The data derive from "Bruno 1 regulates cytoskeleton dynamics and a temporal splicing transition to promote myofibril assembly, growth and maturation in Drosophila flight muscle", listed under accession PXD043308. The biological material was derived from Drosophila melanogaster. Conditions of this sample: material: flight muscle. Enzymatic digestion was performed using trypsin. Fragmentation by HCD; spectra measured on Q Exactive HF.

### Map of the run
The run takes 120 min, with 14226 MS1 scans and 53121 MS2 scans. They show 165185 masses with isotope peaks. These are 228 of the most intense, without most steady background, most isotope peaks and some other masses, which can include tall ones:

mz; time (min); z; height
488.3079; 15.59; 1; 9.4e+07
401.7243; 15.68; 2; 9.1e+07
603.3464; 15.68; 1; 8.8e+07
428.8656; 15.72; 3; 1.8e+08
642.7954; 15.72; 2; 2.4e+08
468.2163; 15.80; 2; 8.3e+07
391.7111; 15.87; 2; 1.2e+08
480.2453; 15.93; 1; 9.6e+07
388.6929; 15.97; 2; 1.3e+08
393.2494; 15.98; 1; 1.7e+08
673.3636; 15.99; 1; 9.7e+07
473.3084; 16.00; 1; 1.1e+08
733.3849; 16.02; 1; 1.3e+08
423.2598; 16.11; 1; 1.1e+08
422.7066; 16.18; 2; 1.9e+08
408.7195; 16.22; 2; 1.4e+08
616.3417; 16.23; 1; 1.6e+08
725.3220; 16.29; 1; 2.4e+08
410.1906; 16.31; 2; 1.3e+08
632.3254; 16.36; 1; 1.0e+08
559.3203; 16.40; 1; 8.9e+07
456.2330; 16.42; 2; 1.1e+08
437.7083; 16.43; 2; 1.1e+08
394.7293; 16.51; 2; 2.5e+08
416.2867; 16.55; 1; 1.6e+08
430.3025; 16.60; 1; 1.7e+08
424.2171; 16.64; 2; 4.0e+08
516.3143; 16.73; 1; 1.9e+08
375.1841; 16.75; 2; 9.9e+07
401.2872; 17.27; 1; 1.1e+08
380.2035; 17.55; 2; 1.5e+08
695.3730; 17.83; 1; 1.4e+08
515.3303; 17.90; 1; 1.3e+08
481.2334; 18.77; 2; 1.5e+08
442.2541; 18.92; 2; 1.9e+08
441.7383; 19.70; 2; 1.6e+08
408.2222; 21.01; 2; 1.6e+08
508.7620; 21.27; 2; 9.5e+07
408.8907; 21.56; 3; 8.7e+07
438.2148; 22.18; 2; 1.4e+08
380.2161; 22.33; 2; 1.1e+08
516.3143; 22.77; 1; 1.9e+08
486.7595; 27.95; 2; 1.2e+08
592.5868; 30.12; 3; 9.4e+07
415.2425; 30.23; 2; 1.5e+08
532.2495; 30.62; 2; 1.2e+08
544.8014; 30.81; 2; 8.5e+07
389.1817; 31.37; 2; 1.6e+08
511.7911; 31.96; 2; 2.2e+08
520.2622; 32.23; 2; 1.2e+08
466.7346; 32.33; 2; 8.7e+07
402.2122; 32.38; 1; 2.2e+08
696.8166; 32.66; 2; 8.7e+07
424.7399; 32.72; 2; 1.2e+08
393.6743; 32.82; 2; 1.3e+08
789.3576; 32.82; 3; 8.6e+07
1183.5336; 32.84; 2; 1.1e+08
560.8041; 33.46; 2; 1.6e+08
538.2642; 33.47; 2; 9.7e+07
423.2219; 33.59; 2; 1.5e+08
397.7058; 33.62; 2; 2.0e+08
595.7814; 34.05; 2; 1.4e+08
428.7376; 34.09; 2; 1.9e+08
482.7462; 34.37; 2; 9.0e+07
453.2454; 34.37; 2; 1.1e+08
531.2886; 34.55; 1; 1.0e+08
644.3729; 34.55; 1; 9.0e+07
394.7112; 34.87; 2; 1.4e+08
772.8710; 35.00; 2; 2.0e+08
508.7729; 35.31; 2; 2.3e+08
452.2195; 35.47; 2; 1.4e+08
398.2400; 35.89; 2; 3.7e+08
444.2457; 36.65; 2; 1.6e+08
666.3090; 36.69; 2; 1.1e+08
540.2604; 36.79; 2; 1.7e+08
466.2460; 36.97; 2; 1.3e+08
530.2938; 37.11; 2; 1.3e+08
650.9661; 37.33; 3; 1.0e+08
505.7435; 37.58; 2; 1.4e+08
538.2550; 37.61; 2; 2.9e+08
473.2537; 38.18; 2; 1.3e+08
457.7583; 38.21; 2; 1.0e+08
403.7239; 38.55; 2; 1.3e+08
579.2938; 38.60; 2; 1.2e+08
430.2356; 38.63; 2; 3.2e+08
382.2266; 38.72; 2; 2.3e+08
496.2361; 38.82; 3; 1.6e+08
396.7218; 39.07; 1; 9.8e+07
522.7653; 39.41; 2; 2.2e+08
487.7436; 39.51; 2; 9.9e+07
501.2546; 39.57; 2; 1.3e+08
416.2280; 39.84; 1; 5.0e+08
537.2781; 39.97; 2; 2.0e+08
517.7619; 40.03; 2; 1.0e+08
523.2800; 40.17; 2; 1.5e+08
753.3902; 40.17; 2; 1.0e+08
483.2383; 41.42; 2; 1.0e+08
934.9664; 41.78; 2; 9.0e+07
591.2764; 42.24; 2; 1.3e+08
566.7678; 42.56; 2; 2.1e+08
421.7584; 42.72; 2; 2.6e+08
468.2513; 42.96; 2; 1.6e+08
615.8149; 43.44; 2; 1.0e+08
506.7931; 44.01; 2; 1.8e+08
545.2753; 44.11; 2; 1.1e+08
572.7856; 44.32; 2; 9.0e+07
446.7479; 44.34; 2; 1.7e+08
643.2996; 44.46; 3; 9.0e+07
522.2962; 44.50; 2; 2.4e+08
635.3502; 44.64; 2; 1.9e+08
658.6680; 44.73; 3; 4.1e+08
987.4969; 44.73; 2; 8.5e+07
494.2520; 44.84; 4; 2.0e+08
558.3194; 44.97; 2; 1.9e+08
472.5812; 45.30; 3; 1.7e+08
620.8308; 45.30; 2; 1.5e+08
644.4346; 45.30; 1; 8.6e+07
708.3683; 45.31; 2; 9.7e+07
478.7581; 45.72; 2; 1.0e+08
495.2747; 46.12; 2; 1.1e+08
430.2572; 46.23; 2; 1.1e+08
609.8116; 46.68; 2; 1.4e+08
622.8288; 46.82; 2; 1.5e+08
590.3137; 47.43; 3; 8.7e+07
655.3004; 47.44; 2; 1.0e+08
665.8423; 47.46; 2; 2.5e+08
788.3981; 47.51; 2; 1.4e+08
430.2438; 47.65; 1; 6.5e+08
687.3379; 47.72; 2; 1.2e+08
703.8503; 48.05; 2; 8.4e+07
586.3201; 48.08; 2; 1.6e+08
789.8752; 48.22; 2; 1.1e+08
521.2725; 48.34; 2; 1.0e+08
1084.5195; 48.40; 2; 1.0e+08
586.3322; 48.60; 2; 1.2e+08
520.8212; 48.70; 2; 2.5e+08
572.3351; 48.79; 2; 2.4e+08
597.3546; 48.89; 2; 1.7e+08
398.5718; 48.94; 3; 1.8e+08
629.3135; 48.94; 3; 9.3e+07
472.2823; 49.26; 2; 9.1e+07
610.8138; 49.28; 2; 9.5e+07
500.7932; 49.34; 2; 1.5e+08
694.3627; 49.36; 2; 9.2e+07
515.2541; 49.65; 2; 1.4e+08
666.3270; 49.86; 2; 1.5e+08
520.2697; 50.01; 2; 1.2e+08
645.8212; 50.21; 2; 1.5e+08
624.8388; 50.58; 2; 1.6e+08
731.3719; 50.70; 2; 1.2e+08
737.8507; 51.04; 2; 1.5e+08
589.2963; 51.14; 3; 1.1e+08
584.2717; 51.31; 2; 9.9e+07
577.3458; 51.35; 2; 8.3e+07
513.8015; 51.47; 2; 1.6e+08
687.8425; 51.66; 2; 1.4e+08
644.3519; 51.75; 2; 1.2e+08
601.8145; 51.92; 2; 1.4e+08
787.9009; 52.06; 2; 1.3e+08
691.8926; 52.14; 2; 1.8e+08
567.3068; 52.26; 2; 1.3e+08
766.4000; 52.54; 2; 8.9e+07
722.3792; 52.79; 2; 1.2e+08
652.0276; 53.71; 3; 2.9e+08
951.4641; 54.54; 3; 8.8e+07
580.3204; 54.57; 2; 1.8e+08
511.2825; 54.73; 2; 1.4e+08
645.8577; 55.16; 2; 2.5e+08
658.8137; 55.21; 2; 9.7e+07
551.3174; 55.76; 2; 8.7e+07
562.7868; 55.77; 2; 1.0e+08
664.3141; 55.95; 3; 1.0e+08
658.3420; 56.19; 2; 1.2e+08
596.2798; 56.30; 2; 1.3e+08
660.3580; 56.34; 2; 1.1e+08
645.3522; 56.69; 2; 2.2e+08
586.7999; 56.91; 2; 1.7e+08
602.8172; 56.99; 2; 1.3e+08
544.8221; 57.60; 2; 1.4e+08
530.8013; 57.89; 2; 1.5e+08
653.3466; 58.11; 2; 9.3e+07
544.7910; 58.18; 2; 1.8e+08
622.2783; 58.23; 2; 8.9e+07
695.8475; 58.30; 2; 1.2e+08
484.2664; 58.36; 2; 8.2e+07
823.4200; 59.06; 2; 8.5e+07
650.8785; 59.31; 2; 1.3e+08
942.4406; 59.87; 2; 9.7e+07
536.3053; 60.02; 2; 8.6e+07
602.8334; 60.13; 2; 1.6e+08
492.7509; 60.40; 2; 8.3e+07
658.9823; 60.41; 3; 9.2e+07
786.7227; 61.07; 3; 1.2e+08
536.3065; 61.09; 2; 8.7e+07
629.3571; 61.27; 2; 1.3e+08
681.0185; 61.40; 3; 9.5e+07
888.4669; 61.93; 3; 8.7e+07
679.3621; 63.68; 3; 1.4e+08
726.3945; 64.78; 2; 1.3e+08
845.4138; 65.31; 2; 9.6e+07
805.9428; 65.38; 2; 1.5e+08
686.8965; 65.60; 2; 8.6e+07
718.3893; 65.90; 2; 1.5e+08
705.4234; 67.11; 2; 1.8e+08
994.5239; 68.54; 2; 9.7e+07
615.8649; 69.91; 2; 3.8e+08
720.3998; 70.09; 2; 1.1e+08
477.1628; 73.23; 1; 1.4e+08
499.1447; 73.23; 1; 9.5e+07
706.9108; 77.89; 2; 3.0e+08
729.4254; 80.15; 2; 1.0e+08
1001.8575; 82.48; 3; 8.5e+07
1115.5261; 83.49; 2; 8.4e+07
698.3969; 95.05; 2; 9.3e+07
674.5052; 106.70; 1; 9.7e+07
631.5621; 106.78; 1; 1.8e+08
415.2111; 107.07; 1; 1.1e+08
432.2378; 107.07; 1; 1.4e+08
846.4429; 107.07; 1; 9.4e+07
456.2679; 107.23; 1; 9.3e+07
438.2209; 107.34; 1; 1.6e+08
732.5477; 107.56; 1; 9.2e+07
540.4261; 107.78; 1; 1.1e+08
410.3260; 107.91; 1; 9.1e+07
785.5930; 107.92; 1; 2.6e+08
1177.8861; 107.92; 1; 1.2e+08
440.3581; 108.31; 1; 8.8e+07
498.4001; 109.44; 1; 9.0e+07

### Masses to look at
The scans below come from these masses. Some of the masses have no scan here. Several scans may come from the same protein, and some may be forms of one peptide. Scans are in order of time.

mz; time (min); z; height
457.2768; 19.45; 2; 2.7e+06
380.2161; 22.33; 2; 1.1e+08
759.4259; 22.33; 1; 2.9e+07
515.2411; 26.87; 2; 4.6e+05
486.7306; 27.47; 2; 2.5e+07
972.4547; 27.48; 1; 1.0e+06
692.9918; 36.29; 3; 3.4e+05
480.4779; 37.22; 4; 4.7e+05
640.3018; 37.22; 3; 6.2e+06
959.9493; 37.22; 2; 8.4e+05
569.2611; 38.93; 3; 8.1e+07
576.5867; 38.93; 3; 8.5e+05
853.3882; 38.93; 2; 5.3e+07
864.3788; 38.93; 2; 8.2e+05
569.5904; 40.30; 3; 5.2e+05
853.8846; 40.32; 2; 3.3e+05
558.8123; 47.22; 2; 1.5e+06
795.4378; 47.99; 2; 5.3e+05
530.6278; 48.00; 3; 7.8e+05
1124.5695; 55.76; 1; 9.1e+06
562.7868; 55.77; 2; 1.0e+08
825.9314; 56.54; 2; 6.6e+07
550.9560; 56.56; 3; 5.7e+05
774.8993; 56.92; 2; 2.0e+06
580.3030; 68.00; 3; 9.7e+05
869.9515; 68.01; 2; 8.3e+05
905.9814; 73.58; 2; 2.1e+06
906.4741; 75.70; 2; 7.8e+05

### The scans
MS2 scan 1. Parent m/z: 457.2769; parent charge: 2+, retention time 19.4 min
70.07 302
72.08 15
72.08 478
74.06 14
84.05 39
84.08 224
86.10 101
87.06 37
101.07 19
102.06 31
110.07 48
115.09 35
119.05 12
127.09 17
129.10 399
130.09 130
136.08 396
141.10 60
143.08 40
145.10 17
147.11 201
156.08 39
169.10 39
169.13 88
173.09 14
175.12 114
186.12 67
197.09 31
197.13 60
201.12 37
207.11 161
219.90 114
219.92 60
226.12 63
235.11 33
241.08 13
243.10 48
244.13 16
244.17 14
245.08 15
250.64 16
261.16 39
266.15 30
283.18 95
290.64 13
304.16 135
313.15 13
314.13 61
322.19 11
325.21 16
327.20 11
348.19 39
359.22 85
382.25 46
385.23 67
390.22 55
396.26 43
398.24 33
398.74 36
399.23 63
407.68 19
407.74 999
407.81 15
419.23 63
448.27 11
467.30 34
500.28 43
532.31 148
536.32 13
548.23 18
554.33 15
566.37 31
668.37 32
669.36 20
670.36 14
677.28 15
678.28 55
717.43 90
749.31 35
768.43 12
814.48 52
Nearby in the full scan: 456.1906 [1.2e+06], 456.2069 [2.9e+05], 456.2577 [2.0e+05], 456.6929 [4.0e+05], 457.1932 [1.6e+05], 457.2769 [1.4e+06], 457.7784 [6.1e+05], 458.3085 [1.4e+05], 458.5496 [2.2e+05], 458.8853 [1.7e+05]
What it could be:
1. VPK[Carbamidomethyl]LASNK (strong, 90%)
Protein: Arginine kinase 1 (Argk1, P48610)
Assignments: immonium P at 70.07, immonium V at 72.08, immonium K-NH3 at 84.08, immonium L/I at 86.10, immonium N at 87.06, y1-H2O at 129.10, y1-NH3 at 130.09, y1 at 147.11, a2 at 169.13, b2 at 197.13, y2-NH3 at 244.13, y2 at 261.16, int. PK[Carbamidomethyl] at 283.18, b6++ at 327.20, y3 at 348.19, y6++ at 359.22, b3 at 382.25, int. PK[Carbamidomethyl]L at 396.26, y7-H2O++ at 398.74, y7-NH3++ at 399.23, y7++ at 407.74, y4 at 419.23, precursor-H2O++ at 448.27, int. PK[Carbamidomethyl]LA at 467.30, y5 at 532.31, int. PK[Carbamidomethyl]LAS at 554.33, b5 at 566.37, int. PK[Carbamidomethyl]LASN at 668.37, y6 at 717.43, y7 at 814.48

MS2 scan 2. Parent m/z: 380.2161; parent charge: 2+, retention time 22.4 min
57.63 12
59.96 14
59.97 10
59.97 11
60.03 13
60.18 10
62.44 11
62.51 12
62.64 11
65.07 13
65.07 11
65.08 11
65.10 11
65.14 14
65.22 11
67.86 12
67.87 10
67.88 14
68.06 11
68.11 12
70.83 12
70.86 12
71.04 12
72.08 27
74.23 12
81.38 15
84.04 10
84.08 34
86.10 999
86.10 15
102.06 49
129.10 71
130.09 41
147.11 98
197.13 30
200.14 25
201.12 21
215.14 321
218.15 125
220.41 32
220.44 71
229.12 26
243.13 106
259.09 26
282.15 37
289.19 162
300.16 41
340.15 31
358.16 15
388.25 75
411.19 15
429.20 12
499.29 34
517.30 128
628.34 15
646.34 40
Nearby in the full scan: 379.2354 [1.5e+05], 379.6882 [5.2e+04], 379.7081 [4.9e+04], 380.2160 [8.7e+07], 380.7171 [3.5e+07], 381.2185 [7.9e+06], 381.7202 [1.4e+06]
What it could be:
1. LEEVAAK (strong, 95%)
Protein: Arginine kinase 1 (Argk1, P48610)
Assignments: immonium V at 72.08, immonium E-H2O at 84.04, immonium K-NH3 at 84.08, immonium L/I at 86.10, immonium E at 102.06, y1-H2O at 129.10, y1-NH3 at 130.09, y1 at 147.11, y2-H2O at 200.14, y2-NH3 at 201.12, a2 at 215.14, y2 at 218.15, int. EV at 229.12, b2 at 243.13, int. EE at 259.09, int. EVA-H2O at 282.15, y3 at 289.19, int. EVA at 300.16, int. EEV-H2O at 340.15, int. EEV at 358.16, y4 at 388.25, int. EEVA at 429.20, y5-H2O at 499.29, y5 at 517.30, y6-H2O at 628.34, y6 at 646.34

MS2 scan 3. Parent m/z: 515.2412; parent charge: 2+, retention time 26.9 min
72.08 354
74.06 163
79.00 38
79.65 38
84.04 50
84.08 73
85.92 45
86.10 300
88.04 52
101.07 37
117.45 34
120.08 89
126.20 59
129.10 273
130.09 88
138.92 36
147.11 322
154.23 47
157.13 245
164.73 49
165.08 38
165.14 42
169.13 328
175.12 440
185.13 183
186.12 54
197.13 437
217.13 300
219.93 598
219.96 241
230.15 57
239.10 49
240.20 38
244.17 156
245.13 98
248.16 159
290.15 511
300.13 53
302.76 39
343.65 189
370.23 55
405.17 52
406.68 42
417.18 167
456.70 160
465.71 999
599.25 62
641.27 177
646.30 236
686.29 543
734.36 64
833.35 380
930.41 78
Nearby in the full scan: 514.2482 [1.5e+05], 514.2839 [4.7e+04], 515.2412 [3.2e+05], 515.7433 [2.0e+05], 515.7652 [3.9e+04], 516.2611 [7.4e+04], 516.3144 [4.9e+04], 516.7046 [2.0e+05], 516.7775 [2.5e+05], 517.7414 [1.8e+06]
What it could be:
1. VPFSH[Carbamidomethyl]DDR (moderate, 75%)
Protein: Arginine kinase 1 (Argk1, P48610), if the peptide is right
Assignments: immonium V at 72.08, immonium D at 88.04, immonium F at 120.08, a2 at 169.13, y1 at 175.12, b2 at 197.13, int. PF-CO at 217.13, int. PF at 245.13, y2 at 290.15, y4++ at 300.13, y5++ at 343.65, y3 at 405.17, y6++ at 417.18, y7-H2O++ at 456.70, y7++ at 465.71, y4 at 599.25, int. PFSH[Carbamidomethyl]D at 641.27, y5 at 686.29, y6 at 833.35, y7 at 930.41

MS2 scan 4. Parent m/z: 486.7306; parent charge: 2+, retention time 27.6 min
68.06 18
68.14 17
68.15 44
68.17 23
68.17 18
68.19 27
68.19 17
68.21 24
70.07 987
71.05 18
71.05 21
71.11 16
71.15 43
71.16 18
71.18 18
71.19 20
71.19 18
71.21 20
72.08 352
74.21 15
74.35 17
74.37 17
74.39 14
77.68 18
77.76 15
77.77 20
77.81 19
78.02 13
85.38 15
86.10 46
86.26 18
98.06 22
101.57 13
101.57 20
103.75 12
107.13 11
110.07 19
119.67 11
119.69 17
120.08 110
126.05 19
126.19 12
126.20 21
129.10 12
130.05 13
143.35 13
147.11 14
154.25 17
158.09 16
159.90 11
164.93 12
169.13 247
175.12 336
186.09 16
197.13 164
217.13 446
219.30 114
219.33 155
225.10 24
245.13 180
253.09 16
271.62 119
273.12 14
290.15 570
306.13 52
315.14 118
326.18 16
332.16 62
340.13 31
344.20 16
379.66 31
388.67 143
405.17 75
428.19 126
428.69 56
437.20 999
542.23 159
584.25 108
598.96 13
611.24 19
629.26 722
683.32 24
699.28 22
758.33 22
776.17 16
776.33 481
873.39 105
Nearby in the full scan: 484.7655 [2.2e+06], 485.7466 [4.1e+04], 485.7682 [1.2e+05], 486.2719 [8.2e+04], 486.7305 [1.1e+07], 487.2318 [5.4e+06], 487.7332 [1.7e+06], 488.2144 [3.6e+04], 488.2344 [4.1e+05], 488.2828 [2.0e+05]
What it could be:
1. VPFSHDDR (very strong, 99%)
Protein: Arginine kinase 1 (Argk1, P48610)
Assignments: immonium P at 70.07, immonium V at 72.08, immonium H at 110.07, immonium F at 120.08, y1-NH3 at 158.09, a2 at 169.13, y1 at 175.12, b2 at 197.13, int. PF-CO at 217.13, int. SH at 225.10, int. PF at 245.13, int. HD at 253.09, y4++ at 271.62, y2-NH3 at 273.12, y2 at 290.15, y5-H2O++ at 306.13, y5++ at 315.14, b3-H2O at 326.18, int. PFS at 332.16, int. SHD at 340.13, b3 at 344.20, y6-H2O++ at 379.66, y6++ at 388.67, y3 at 405.17, y7-H2O++ at 428.19, y7++ at 437.20, y4 at 542.23, int. PFSHD at 584.25, y5 at 629.26, b6 at 683.32, int. PFSHDD at 699.28, y6-H2O at 758.33, y6 at 776.33, y7 at 873.39

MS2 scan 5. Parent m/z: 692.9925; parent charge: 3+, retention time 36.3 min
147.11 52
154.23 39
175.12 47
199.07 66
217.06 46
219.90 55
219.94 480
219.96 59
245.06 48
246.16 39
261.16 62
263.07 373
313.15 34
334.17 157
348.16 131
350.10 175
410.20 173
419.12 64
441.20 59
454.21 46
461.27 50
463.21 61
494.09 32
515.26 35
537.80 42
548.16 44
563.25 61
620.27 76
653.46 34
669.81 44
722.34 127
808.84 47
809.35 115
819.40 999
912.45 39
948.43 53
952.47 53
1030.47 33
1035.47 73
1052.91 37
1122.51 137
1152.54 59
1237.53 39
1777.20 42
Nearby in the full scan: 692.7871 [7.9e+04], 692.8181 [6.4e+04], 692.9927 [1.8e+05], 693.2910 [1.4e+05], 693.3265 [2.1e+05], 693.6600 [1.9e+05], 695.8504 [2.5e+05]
What it could be:
1. GTRGEH[Carbamidomethyl]TEAEGGVYDISNK (very weak, 25%)
2. GTRGE[Carbamidomethyl]HTEAEGGVYDISNK (very weak, 10%)
Protein: Arginine kinase 1 (Argk1, P48610), if the peptide is right
Assignments (best match): y1 at 147.11, y2 at 261.16, b6++ at 348.16, b8-H2O++ at 454.21, y4 at 461.27, b8++ at 463.21, b10++ at 563.25, b12++ at 620.27, b13++ at 669.81, y6-NH3 at 722.34, b15++ at 808.84, y9 at 952.47, y11 at 1152.54

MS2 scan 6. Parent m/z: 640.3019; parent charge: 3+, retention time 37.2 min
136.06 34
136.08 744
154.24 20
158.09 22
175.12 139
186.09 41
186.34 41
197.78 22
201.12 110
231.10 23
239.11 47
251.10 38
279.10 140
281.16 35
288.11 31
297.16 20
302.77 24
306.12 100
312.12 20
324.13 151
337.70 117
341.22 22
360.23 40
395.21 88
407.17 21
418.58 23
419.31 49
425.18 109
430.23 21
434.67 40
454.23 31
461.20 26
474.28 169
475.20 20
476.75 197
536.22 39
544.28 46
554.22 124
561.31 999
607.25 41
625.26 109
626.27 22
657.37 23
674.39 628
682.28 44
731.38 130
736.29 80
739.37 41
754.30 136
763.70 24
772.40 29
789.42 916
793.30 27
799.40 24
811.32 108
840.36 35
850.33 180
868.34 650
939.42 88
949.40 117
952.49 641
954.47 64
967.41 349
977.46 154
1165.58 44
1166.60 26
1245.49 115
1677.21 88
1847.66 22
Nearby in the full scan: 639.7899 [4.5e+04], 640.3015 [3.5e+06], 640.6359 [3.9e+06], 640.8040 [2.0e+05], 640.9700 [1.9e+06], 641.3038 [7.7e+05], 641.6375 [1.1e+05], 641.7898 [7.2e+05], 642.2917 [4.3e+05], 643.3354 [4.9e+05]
What it could be:
1. GEHTEAEGGVYDISNK[Carbamidomethyl]R (strong, 90%)
Protein: Arginine kinase 1 (Argk1, P48610)
Assignments: immonium Y at 136.08, y1-NH3 at 158.09, y1 at 175.12, int. IS at 201.12, int. TE at 231.10, int. HT at 239.11, int. YD-CO at 251.10, int. YD at 279.10, y4++ at 281.16, b3-H2O at 306.12, b3 at 324.13, y5++ at 337.70, y2 at 360.23, y6++ at 395.21, b4-H2O at 407.17, b4 at 425.18, b9++ at 434.67, y3 at 474.28, b10-H2O++ at 475.20, y7++ at 476.75, y4-NH3 at 544.28, b5 at 554.22, y4 at 561.31, b6-H2O at 607.25, b6 at 625.26, y5-NH3 at 657.37, y5 at 674.39, b7-H2O at 736.29, b7 at 754.30, y6-NH3 at 772.40, y6 at 789.42, b8-H2O at 793.30, b8 at 811.32, b9-H2O at 850.33, b9 at 868.34, a10 at 939.42, b10-H2O at 949.40, y7 at 952.49, b10 at 967.41, b12 at 1245.49

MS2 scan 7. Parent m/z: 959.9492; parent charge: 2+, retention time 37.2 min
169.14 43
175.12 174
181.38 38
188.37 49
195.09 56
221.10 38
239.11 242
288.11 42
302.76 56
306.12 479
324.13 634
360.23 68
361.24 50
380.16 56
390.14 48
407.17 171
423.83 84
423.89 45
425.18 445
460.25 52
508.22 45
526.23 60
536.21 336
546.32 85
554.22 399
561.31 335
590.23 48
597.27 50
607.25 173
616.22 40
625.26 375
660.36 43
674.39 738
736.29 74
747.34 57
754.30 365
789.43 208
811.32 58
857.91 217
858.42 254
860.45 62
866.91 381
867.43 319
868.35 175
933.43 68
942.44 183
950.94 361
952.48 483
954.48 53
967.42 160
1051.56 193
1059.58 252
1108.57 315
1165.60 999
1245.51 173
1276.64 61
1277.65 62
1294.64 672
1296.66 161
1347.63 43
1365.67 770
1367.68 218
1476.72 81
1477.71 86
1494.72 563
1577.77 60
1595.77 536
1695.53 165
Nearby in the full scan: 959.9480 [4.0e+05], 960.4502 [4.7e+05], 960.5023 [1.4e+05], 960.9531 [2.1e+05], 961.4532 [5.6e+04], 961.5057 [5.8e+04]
The same neutral mass as scan 6, at another charge and at about the same time. The peaks in common include that scan's b10, b12, y1, y2, y4, y5, y6 and y7.
What it could be:
1. GEHTEAEGGVYDISNK[Carbamidomethyl]R (strong, 90%)
Protein: Arginine kinase 1 (Argk1, P48610)
Assignments: y1 at 175.12, int. HT-H2O at 221.10, int. HT at 239.11, b3-H2O at 306.12, b3 at 324.13, y2 at 360.23, b4-H2O at 407.17, b4 at 425.18, b5-H2O at 536.21, b5 at 554.22, y4 at 561.31, b6-H2O at 607.25, b6 at 625.26, y5 at 674.39, b7-H2O at 736.29, b7 at 754.30, y6 at 789.43, b8 at 811.32, y15-H2O++ at 857.91, y15-NH3++ at 858.42, y15++ at 866.91, b9 at 868.35, precursor-H2O++ at 950.94, y7 at 952.48, b10 at 967.42, y8 at 1051.56, y9 at 1108.57, y10 at 1165.60, b12 at 1245.51, y11-H2O at 1276.64, y11-H2O 13C at 1277.65, y11 at 1294.64, y12 at 1365.67, y13-H2O at 1476.72, y13-NH3 at 1477.71, y13 at 1494.72, y14-H2O at 1577.77, y14 at 1595.77

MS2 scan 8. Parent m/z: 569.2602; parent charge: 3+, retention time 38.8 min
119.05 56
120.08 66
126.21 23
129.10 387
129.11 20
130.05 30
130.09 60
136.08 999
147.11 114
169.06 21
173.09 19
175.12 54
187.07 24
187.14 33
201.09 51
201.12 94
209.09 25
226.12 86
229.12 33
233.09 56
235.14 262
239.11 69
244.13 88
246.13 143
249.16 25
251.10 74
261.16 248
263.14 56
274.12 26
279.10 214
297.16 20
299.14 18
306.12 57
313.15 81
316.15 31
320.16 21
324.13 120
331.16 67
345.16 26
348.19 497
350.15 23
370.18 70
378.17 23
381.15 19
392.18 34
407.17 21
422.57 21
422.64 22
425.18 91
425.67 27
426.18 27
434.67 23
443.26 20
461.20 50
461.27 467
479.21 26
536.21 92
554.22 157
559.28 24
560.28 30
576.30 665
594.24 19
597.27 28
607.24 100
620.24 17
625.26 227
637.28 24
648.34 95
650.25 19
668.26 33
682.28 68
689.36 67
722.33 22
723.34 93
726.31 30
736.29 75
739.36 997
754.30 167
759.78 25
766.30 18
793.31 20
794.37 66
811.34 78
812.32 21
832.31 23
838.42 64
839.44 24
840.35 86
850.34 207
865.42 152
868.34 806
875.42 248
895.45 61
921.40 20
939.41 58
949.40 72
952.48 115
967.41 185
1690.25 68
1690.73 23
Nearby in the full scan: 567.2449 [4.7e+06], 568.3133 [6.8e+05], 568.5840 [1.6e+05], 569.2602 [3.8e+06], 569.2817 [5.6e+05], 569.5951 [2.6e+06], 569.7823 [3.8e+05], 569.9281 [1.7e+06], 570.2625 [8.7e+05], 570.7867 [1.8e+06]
Relative to scan 7, the neutral mass is about 213.13 Da lighter. Shared peaks include scan 7's b3, b4, b5, b6, b7, b8, b9 and b10. Moved by the same mass: that scan's y2 to 147.11 (y1 here), y4 to 348.19 (y3 here), y5 to 461.27 (y4 here), y6 to 576.30 (y5 here), y7 to 739.36 (y6 here).
What it could be:
1. GEHTEAEGGVYDISNK (very strong, 98%)
Protein: Arginine kinase 1 (Argk1, P48610)
Assignments: y1-H2O at 129.10, y1-NH3 at 130.09, immonium Y at 136.08, y1 at 147.11, b2-H2O at 169.06, int. EA-CO at 173.09, b2 at 187.07, int. EA at 201.09, int. IS at 201.12, int. DI at 229.12, int. VY-CO at 235.14, int. HT at 239.11, y2-NH3 at 244.13, int. YD-CO at 251.10, y2 at 261.16, int. VY at 263.14, int. YD at 279.10, b3-H2O at 306.12, int. DIS at 316.15, int. GVY at 320.16, b3 at 324.13, y3-NH3 at 331.16, y3 at 348.19, y6++ at 370.18, int. VYD at 378.17, int. YDI at 392.18, b4-H2O at 407.17, b4 at 425.18, b9-H2O++ at 425.67, b9++ at 434.67, y4-H2O at 443.26, y4 at 461.27, b5-H2O at 536.21, b5 at 554.22, y5-NH3 at 559.28, y5 at 576.30, a6 at 597.27, b6-H2O at 607.24, b6 at 625.26, y6-NH3 at 722.33, a7 at 726.31, b7-H2O at 736.29, y6 at 739.36, b7 at 754.30, b8-H2O at 793.31, b8 at 811.34, y7 at 838.42, a9 at 840.35, b9-H2O at 850.34, b9 at 868.34, y8 at 895.45, b10-H2O at 949.40, y9 at 952.48, b10 at 967.41

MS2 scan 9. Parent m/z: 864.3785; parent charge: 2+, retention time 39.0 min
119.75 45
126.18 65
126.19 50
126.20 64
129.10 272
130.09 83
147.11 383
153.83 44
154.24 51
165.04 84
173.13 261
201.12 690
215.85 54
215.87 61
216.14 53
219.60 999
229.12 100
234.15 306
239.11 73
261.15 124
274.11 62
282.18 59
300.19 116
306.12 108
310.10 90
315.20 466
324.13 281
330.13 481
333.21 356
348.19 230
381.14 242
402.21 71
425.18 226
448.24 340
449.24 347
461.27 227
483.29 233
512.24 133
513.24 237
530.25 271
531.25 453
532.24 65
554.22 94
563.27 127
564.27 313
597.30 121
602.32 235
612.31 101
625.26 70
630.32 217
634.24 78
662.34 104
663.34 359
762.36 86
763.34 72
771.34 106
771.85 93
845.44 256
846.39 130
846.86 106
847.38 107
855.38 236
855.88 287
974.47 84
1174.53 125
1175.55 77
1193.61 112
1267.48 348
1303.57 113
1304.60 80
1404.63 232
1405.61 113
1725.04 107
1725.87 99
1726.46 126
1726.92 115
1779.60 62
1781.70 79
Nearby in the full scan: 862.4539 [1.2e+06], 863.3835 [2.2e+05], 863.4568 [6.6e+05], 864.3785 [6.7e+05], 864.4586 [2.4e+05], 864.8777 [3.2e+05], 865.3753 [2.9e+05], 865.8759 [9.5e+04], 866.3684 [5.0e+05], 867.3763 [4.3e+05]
Compared with scan 8, the neutral mass is about 21.98 Da heavier. Recurring here: that scan's b3, b4, b5, b6, y1, y2, y3 and y4. Moved by the same mass: scan 8's y9 to 974.47.
What it could be:
1. GEHTEAEGGVYDISNK plus a sodium ion in place of a proton (+21.982 Da), site not determined (strong, 90%)
Protein: Arginine kinase 1 (Argk1, P48610)
Assignments: y1-H2O at 129.10, y1-NH3 at 130.09, y1 at 147.11, y2 at 261.15, b3-H2O at 306.12, b3 at 324.13, int. EAE at 330.13, y3 at 348.19, b4 at 425.18, y4 at 461.27, b5 at 554.22, b6 at 625.26, b12++ at 634.24, y14++ at 771.34, precursor-H2O++ at 855.38, precursor-NH3++ at 855.88, y9 at 974.47, y11 at 1174.53, b12 at 1267.48, y12 at 1303.57, y13 at 1404.63

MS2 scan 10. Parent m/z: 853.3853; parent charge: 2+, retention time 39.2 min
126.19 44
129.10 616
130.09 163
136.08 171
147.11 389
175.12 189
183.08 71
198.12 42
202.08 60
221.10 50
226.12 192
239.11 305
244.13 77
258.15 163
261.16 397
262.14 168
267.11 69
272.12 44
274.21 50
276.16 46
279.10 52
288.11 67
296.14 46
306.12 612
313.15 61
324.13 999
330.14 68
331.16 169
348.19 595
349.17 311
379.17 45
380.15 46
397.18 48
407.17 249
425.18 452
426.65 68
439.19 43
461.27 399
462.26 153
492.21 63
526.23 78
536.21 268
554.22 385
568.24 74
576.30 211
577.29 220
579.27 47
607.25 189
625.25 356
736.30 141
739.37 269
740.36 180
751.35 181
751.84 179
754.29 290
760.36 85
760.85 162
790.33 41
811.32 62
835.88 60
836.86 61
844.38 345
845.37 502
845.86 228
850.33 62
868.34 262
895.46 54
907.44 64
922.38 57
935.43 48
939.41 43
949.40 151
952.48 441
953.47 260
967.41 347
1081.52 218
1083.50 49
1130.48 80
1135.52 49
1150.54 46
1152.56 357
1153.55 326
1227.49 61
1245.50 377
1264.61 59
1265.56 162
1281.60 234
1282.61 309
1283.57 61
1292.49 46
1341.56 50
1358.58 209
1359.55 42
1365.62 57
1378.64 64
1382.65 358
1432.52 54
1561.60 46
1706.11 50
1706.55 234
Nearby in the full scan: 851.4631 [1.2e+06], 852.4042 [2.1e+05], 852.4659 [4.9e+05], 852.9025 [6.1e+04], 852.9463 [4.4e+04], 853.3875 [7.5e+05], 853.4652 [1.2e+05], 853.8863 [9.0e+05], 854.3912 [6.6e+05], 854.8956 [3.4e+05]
The same neutral mass as scan 8, at another charge and at about the same time. Shared peaks include scan 8's y1, y2, y3, y4, y5, y6, y8 and y9.
What it could be:
1. GEHTEAEGGVYDISNK (very strong, 99%)
Protein: Arginine kinase 1 (Argk1, P48610)
Assignments: y1-H2O at 129.10, y1-NH3 at 130.09, immonium Y at 136.08, y1 at 147.11, int. SN at 202.08, int. HT-H2O at 221.10, int. HT at 239.11, y2-NH3 at 244.13, y2 at 261.16, int. EH at 267.11, int. YD at 279.10, a3 at 296.14, b3-H2O at 306.12, b3 at 324.13, y3-NH3 at 331.16, y3 at 348.19, a4 at 397.18, b4-H2O at 407.17, b4 at 425.18, int. HTEA at 439.19, y4 at 461.27, a5 at 526.23, b5-H2O at 536.21, b5 at 554.22, y5 at 576.30, b6-H2O at 607.25, b6 at 625.25, y6 at 739.37, y14-H2O++ at 751.35, y14-NH3++ at 751.84, b7 at 754.29, y14++ at 760.36, b8 at 811.32, precursor-H2O++ at 844.38, b9-H2O at 850.33, b9 at 868.34, y8 at 895.46, a10 at 939.41, b10-H2O at 949.40, y9 at 952.48, b10 at 967.41, y10 at 1081.52, b11 at 1130.48, y11-NH3 at 1135.52, y11 at 1152.56, b12-H2O at 1227.49, b12 at 1245.50, y12 at 1281.60, y12 13C at 1282.61, b13 at 1358.58, y13-NH3 at 1365.62, y13 at 1382.65

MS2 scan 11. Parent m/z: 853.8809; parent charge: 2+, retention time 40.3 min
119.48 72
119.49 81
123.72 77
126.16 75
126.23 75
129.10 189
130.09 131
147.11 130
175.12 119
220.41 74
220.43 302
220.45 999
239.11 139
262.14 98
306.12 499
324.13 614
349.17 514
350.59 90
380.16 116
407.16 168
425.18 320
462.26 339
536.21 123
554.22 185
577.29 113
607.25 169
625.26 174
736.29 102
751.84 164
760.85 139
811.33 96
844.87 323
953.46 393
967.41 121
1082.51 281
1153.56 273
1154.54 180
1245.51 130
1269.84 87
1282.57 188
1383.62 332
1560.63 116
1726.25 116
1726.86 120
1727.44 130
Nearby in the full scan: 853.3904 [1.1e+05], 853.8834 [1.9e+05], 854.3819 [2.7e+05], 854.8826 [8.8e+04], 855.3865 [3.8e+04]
Relative to scan 8, this peptide measures about 0.99 Da heavier. Recurring here: scan 8's b3, b4, b5, b6, b8, b10 and y1. Moved by the same mass: scan 8's y2 to 262.14, y3 to 349.17, y4 to 462.26, y5 to 577.29, y9 to 953.46.
What it could be:
1. GEHTEAEGGVYDISN[Deamidated]K (very strong, 99%)
Protein: Arginine kinase 1 (Argk1, P48610)
Assignments: y1-H2O at 129.10, y1-NH3 at 130.09, y1 at 147.11, int. HT at 239.11, y2 at 262.14, b3-H2O at 306.12, b3 at 324.13, y3 at 349.17, b4-H2O at 407.16, b4 at 425.18, y4 at 462.26, b5-H2O at 536.21, b5 at 554.22, y5 at 577.29, b6-H2O at 607.25, b6 at 625.26, b7-H2O at 736.29, y14-H2O++ at 751.84, y14++ at 760.85, b8 at 811.33, precursor-H2O++ at 844.87, y9 at 953.46, b10 at 967.41, y10 at 1082.51, y11 at 1153.56, b12 at 1245.51, y12 at 1282.57, y13 at 1383.62, b15 at 1560.63

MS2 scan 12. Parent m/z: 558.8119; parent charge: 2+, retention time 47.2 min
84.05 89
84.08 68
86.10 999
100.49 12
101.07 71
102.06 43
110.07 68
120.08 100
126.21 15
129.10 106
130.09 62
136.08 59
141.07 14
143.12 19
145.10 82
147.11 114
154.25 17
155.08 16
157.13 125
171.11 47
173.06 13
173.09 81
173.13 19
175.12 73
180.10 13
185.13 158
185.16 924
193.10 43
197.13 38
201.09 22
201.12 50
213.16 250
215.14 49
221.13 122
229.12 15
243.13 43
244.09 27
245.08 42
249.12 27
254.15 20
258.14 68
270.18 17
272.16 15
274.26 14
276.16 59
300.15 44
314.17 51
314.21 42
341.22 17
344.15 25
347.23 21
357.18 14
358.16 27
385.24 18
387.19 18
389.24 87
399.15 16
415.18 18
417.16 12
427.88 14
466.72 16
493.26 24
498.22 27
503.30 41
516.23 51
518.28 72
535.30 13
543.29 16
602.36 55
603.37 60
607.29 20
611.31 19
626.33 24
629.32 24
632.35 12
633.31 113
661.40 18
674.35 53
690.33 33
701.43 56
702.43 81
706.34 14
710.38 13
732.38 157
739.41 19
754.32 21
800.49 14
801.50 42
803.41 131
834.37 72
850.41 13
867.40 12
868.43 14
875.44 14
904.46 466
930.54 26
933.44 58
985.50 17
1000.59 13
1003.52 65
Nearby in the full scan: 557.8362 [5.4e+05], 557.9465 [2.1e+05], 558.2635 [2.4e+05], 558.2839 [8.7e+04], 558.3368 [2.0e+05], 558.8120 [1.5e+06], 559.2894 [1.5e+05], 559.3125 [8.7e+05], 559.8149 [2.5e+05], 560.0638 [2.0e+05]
What it could be:
1. LVTAVN[Deamidated]EIEK (very strong, 99%)
Protein: Arginine kinase 1 (Argk1, P48610)
Assignments: immonium E-H2O at 84.05, immonium K-NH3 at 84.08, immonium L/I at 86.10, immonium E at 102.06, y1-H2O at 129.10, y1-NH3 at 130.09, int. AV-CO at 143.12, int. TA-CO at 145.10, y1 at 147.11, int. TA-H2O at 155.08, int. AV at 171.11, int. TA at 173.09, int. VT-CO at 173.13, a2 at 185.16, int. VT at 201.12, b2 at 213.16, int. EI-CO at 215.14, int. EI at 243.13, int. N[Deamidated]E at 245.08, int. VTA-H2O at 254.15, y2-H2O at 258.14, int. VTA at 272.16, y2 at 276.16, b3 at 314.21, int. VN[Deamidated]E at 344.15, int. N[Deamidated]EI at 358.16, b4 at 385.24, int. TAVN[Deamidated] at 387.19, y3 at 389.24, int. AVN[Deamidated]E at 415.18, y9-H2O++ at 493.26, y4 at 518.28, y5 at 633.31, y6 at 732.38, y7 at 803.41, y8 at 904.46

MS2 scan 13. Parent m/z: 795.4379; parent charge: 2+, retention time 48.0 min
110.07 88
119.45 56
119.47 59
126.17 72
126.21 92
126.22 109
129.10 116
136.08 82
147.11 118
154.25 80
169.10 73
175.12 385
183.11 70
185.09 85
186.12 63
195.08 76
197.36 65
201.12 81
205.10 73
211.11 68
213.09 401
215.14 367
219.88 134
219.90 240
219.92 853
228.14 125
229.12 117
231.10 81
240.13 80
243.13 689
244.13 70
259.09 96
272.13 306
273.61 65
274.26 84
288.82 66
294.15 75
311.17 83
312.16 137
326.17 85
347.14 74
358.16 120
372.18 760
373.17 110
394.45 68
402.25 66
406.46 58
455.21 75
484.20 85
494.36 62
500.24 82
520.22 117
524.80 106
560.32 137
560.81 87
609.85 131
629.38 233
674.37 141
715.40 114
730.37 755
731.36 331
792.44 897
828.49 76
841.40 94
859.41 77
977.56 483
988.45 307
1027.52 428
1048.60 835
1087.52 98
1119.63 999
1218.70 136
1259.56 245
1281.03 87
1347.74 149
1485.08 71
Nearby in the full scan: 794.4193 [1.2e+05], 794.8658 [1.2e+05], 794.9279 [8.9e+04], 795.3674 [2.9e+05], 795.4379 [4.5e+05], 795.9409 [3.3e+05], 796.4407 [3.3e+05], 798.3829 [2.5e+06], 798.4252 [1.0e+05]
Against scan 2, this peptide measures about 830.44 Da heavier. Shared peaks include scan 2's b2. Shifted by that mass: scan 2's y1 to 977.56 (y7 here), y2 to 1048.60 (y8 here), y3 to 1119.63 (y9 here), y4 to 1218.70 (y10 here), y5 to 1347.74 (y11 here).
What it could be:
1. LEEVAAK[Carbamidomethyl]YNLQVR (strong, 90%)
Protein: Arginine kinase 1 (Argk1, P48610)
Assignments: immonium Y at 136.08, y1 at 175.12, int. EV-CO at 201.12, a2 at 215.14, int. NL at 228.14, int. EV at 229.12, int. EE-CO at 231.10, b2 at 243.13, int. EE at 259.09, int. EEV at 358.16, b3 at 372.18, y3 at 402.25, y8++ at 524.80, y9++ at 560.32, y10++ at 609.85, y5 at 629.38, y11++ at 674.37, y6 at 792.44, y7 at 977.56, y8 at 1048.60, y9 at 1119.63, y10 at 1218.70, y11 at 1347.74

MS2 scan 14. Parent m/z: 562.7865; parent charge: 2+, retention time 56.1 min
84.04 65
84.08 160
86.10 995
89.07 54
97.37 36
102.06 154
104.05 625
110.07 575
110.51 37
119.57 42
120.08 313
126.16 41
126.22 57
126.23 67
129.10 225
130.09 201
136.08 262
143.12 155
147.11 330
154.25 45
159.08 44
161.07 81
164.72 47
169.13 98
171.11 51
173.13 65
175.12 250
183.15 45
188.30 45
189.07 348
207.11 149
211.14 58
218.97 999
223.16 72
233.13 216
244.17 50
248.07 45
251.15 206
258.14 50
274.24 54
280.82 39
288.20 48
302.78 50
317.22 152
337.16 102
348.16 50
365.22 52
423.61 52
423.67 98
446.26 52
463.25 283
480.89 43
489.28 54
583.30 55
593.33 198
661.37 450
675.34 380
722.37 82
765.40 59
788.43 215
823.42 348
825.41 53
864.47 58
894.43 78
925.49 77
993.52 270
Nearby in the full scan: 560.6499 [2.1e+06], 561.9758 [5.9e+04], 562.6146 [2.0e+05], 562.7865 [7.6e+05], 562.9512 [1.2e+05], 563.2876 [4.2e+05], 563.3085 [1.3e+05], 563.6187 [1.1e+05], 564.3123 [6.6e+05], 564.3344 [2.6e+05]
What it could be:
1. MGLTEFEAVK (very strong, 99%)
Protein: Arginine kinase 1 (Argk1, P48610)
Assignments: immonium E-H2O at 84.04, immonium K-NH3 at 84.08, immonium L/I at 86.10, immonium E at 102.06, immonium M at 104.05, immonium F at 120.08, y1-H2O at 129.10, y1-NH3 at 130.09, y1 at 147.11, a2 at 161.07, b2 at 189.07, y3 at 317.22, int. FEA at 348.16, y4 at 446.26, y5 at 593.33, y6 at 722.37, y7 at 823.42, y9 at 993.52

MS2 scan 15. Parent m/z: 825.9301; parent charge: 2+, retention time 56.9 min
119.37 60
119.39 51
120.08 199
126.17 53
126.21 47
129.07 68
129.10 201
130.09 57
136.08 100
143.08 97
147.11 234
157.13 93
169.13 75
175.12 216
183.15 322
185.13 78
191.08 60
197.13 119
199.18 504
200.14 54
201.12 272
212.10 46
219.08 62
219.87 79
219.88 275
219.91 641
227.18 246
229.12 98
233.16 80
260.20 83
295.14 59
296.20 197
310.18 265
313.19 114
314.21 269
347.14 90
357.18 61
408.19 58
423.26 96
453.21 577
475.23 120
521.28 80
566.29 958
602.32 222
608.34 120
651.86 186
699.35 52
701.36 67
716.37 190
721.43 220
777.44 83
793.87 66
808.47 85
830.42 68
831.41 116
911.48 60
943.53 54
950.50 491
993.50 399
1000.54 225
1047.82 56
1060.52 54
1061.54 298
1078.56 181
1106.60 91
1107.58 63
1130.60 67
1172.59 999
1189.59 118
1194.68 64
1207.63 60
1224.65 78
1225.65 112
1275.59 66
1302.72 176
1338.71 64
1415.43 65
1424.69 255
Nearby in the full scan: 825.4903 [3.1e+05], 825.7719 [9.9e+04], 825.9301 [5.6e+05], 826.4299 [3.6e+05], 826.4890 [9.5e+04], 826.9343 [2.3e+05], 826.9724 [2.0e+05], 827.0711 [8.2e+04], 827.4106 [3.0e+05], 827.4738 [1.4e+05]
What it could be:
1. IISMQQGGDLGQIYK (very strong, 99%)
Protein: Arginine kinase 1 (Argk1, P48610)
Assignments: y1-H2O at 129.10, y1-NH3 at 130.09, immonium Y at 136.08, y1 at 147.11, a2 at 199.18, b2 at 227.18, b3-H2O at 296.20, y2 at 310.18, b3 at 314.21, int. SMQ at 347.14, y3 at 423.26, y5 at 608.34, b6 at 701.36, y6 at 721.43, y9 at 950.50, y10-NH3 at 1061.54, y10 at 1078.56, y11-NH3 at 1189.59, y13 at 1424.69

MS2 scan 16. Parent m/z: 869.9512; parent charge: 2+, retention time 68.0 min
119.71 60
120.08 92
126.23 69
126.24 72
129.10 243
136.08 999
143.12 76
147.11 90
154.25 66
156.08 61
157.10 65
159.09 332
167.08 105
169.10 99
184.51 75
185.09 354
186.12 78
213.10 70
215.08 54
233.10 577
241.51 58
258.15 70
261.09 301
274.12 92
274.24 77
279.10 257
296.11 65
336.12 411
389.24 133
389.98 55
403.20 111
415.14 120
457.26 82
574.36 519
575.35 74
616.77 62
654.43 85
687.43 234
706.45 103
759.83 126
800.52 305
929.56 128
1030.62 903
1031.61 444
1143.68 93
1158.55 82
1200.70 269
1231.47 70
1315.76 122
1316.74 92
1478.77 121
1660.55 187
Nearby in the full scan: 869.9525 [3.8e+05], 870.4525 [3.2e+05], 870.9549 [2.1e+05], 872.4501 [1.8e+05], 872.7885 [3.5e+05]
What it could be:
1. EMYDGITELIK[Carbamidomethyl]LEK (moderate, 75%)
Protein: Arginine kinase 1 (Argk1, P48610), if the peptide is right
Assignments: y1-H2O at 129.10, immonium Y at 136.08, y1 at 147.11, a2 at 233.10, y2-H2O at 258.15, b2 at 261.09, int. YD at 279.10, int. YDG at 336.12, y3 at 389.24, int. ITEL at 457.26, y4 at 574.36, y5 at 687.43, y6 at 800.52, y7 at 929.56, y8 at 1030.62, y9 at 1143.68, y10 at 1200.70, y11 at 1315.76, y12 at 1478.77

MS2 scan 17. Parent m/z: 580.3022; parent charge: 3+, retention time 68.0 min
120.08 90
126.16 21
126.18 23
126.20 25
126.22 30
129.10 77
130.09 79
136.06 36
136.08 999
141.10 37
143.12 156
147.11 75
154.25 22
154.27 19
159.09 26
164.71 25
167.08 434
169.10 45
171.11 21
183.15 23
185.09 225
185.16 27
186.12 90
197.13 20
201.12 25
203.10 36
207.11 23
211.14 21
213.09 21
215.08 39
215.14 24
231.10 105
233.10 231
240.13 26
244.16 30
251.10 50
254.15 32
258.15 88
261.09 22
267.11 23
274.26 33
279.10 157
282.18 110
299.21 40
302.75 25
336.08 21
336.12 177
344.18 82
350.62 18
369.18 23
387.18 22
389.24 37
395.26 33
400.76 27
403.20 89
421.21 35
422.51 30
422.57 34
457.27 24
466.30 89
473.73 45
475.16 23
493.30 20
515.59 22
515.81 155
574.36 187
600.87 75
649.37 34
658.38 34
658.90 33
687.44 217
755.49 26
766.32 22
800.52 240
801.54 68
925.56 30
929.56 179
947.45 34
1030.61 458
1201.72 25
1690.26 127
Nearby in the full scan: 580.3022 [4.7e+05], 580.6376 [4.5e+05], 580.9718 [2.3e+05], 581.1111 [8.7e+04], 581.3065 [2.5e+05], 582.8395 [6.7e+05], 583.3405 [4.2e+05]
What it could be:
1. EMYDGITELIK[Carbamidomethyl]LEK (moderate, 75%)
Protein: Arginine kinase 1 (Argk1, P48610), if the peptide is right
Assignments: y1-H2O at 129.10, y1-NH3 at 130.09, immonium Y at 136.08, int. GI-CO at 143.12, y1 at 147.11, int. GI at 171.11, int. IT-H2O at 197.13, int. TE-CO at 203.10, int. TE-H2O at 213.09, int. IT at 215.14, int. TE at 231.10, a2 at 233.10, int. YD-CO at 251.10, y2-H2O at 258.15, b2 at 261.09, int. YD at 279.10, int. IK[Carbamidomethyl] at 299.21, int. YDG at 336.12, int. ITE at 344.18, y3 at 389.24, y6++ at 400.76, y8++ at 515.81, y4 at 574.36, y10++ at 600.87, y11-H2O++ at 649.37, y11++ at 658.38, y5 at 687.44, y6 at 800.52, y7 at 929.56, y8 at 1030.61

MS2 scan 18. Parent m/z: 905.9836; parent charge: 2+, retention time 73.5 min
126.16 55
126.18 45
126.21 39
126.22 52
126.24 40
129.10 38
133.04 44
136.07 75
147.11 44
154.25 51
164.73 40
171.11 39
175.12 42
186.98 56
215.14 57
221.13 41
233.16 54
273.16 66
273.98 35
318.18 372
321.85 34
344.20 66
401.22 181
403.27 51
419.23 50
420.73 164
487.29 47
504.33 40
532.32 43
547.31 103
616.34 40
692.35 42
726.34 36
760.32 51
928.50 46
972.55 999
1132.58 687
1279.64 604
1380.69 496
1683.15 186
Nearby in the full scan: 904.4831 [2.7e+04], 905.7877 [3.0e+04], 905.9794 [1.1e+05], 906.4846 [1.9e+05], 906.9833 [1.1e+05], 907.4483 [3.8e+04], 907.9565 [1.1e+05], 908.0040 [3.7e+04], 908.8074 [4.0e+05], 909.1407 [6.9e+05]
What it could be:
1. LGFLTFC[Carbamidomethyl]PTNLGTTIR (very strong, 99%)
Protein: Arginine kinase 1 (Argk1, P48610)
Assignments: immonium C(cam) at 133.04, b2 at 171.11, y1 at 175.12, int. LT at 215.14, b3 at 318.18, int. GFLT at 419.23, b5 at 532.32, y5 at 547.31, y9 at 972.55, y10 at 1132.58, y11 at 1279.64, y12 at 1380.69

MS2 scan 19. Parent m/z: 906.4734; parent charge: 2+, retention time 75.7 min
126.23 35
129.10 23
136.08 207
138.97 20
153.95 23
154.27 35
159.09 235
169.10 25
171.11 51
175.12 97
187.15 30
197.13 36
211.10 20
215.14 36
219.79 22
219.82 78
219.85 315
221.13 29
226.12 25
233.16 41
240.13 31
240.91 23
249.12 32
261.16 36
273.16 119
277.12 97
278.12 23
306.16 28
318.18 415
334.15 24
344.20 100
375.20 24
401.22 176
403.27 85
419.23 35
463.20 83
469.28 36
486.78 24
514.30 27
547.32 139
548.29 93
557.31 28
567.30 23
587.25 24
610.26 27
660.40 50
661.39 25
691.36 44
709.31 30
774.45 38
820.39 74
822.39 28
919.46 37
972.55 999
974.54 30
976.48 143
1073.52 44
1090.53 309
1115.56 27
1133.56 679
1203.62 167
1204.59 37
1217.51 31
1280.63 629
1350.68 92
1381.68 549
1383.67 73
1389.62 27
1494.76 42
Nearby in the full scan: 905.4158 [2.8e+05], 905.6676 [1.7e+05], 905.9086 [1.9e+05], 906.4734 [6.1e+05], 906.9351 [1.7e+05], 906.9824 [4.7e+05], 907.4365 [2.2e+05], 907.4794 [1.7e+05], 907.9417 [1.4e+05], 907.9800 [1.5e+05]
What it could be: unidentified

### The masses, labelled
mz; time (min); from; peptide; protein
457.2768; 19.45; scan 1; VPK[Carbamidomethyl]LASNK; Argk1
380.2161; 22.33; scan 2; LEEVAAK; Argk1
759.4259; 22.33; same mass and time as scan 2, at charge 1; LEEVAAK; Argk1
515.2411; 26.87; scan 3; VPFSH[Carbamidomethyl]DDR (uncertain); Argk1, if the peptide is right
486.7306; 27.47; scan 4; VPFSHDDR; Argk1
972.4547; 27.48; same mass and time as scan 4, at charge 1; VPFSHDDR; Argk1
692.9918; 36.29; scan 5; GTRGEH[Carbamidomethyl]TEAEGGVYDISNK (only a guess); Argk1, if the peptide is right
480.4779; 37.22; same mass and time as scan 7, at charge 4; GEHTEAEGGVYDISNK[Carbamidomethyl]R; Argk1
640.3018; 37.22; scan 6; GEHTEAEGGVYDISNK[Carbamidomethyl]R; Argk1
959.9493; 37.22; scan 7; GEHTEAEGGVYDISNK[Carbamidomethyl]R; Argk1
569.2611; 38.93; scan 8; GEHTEAEGGVYDISNK; Argk1
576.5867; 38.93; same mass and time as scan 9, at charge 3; GEHTEAEGGVYDISNK + a sodium ion in place of a proton (+21.982 Da) (site open); Argk1
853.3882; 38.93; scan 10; GEHTEAEGGVYDISNK; Argk1
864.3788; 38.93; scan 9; GEHTEAEGGVYDISNK and a sodium ion in place of a proton (+21.982 Da), position not fixed by the fragments; Argk1
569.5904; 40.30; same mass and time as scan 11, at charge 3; GEHTEAEGGVYDISN[Deamidated]K; Argk1
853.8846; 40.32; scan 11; GEHTEAEGGVYDISN[Deamidated]K; Argk1
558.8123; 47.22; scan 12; LVTAVN[Deamidated]EIEK; Argk1
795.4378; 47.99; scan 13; LEEVAAK[Carbamidomethyl]YNLQVR; Argk1
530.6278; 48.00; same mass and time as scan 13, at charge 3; LEEVAAK[Carbamidomethyl]YNLQVR; Argk1
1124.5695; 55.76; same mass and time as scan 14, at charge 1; MGLTEFEAVK; Argk1
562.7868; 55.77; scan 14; MGLTEFEAVK; Argk1
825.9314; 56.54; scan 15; IISMQQGGDLGQIYK; Argk1
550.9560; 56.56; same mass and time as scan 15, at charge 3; IISMQQGGDLGQIYK; Argk1
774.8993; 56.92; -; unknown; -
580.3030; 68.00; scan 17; EMYDGITELIK[Carbamidomethyl]LEK (uncertain); Argk1, if the peptide is right
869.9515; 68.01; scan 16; EMYDGITELIK[Carbamidomethyl]LEK (uncertain); Argk1, if the peptide is right
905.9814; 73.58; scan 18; LGFLTFC[Carbamidomethyl]PTNLGTTIR; Argk1
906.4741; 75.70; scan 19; unknown; -

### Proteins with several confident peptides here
- Scans 1, 2, 4, 6, 7, 8, 9, 10, 11, 12, 13, 14, 15 and 18: 10 peptides of Arginine kinase 1 (Argk1, P48610). These scans cover residues 230-244, 246-255, 257-280, 287-294, 297-309, 313-329 and 331-340 of its 356 residues. Scans 3, 5, 16 and 17 may belong here too.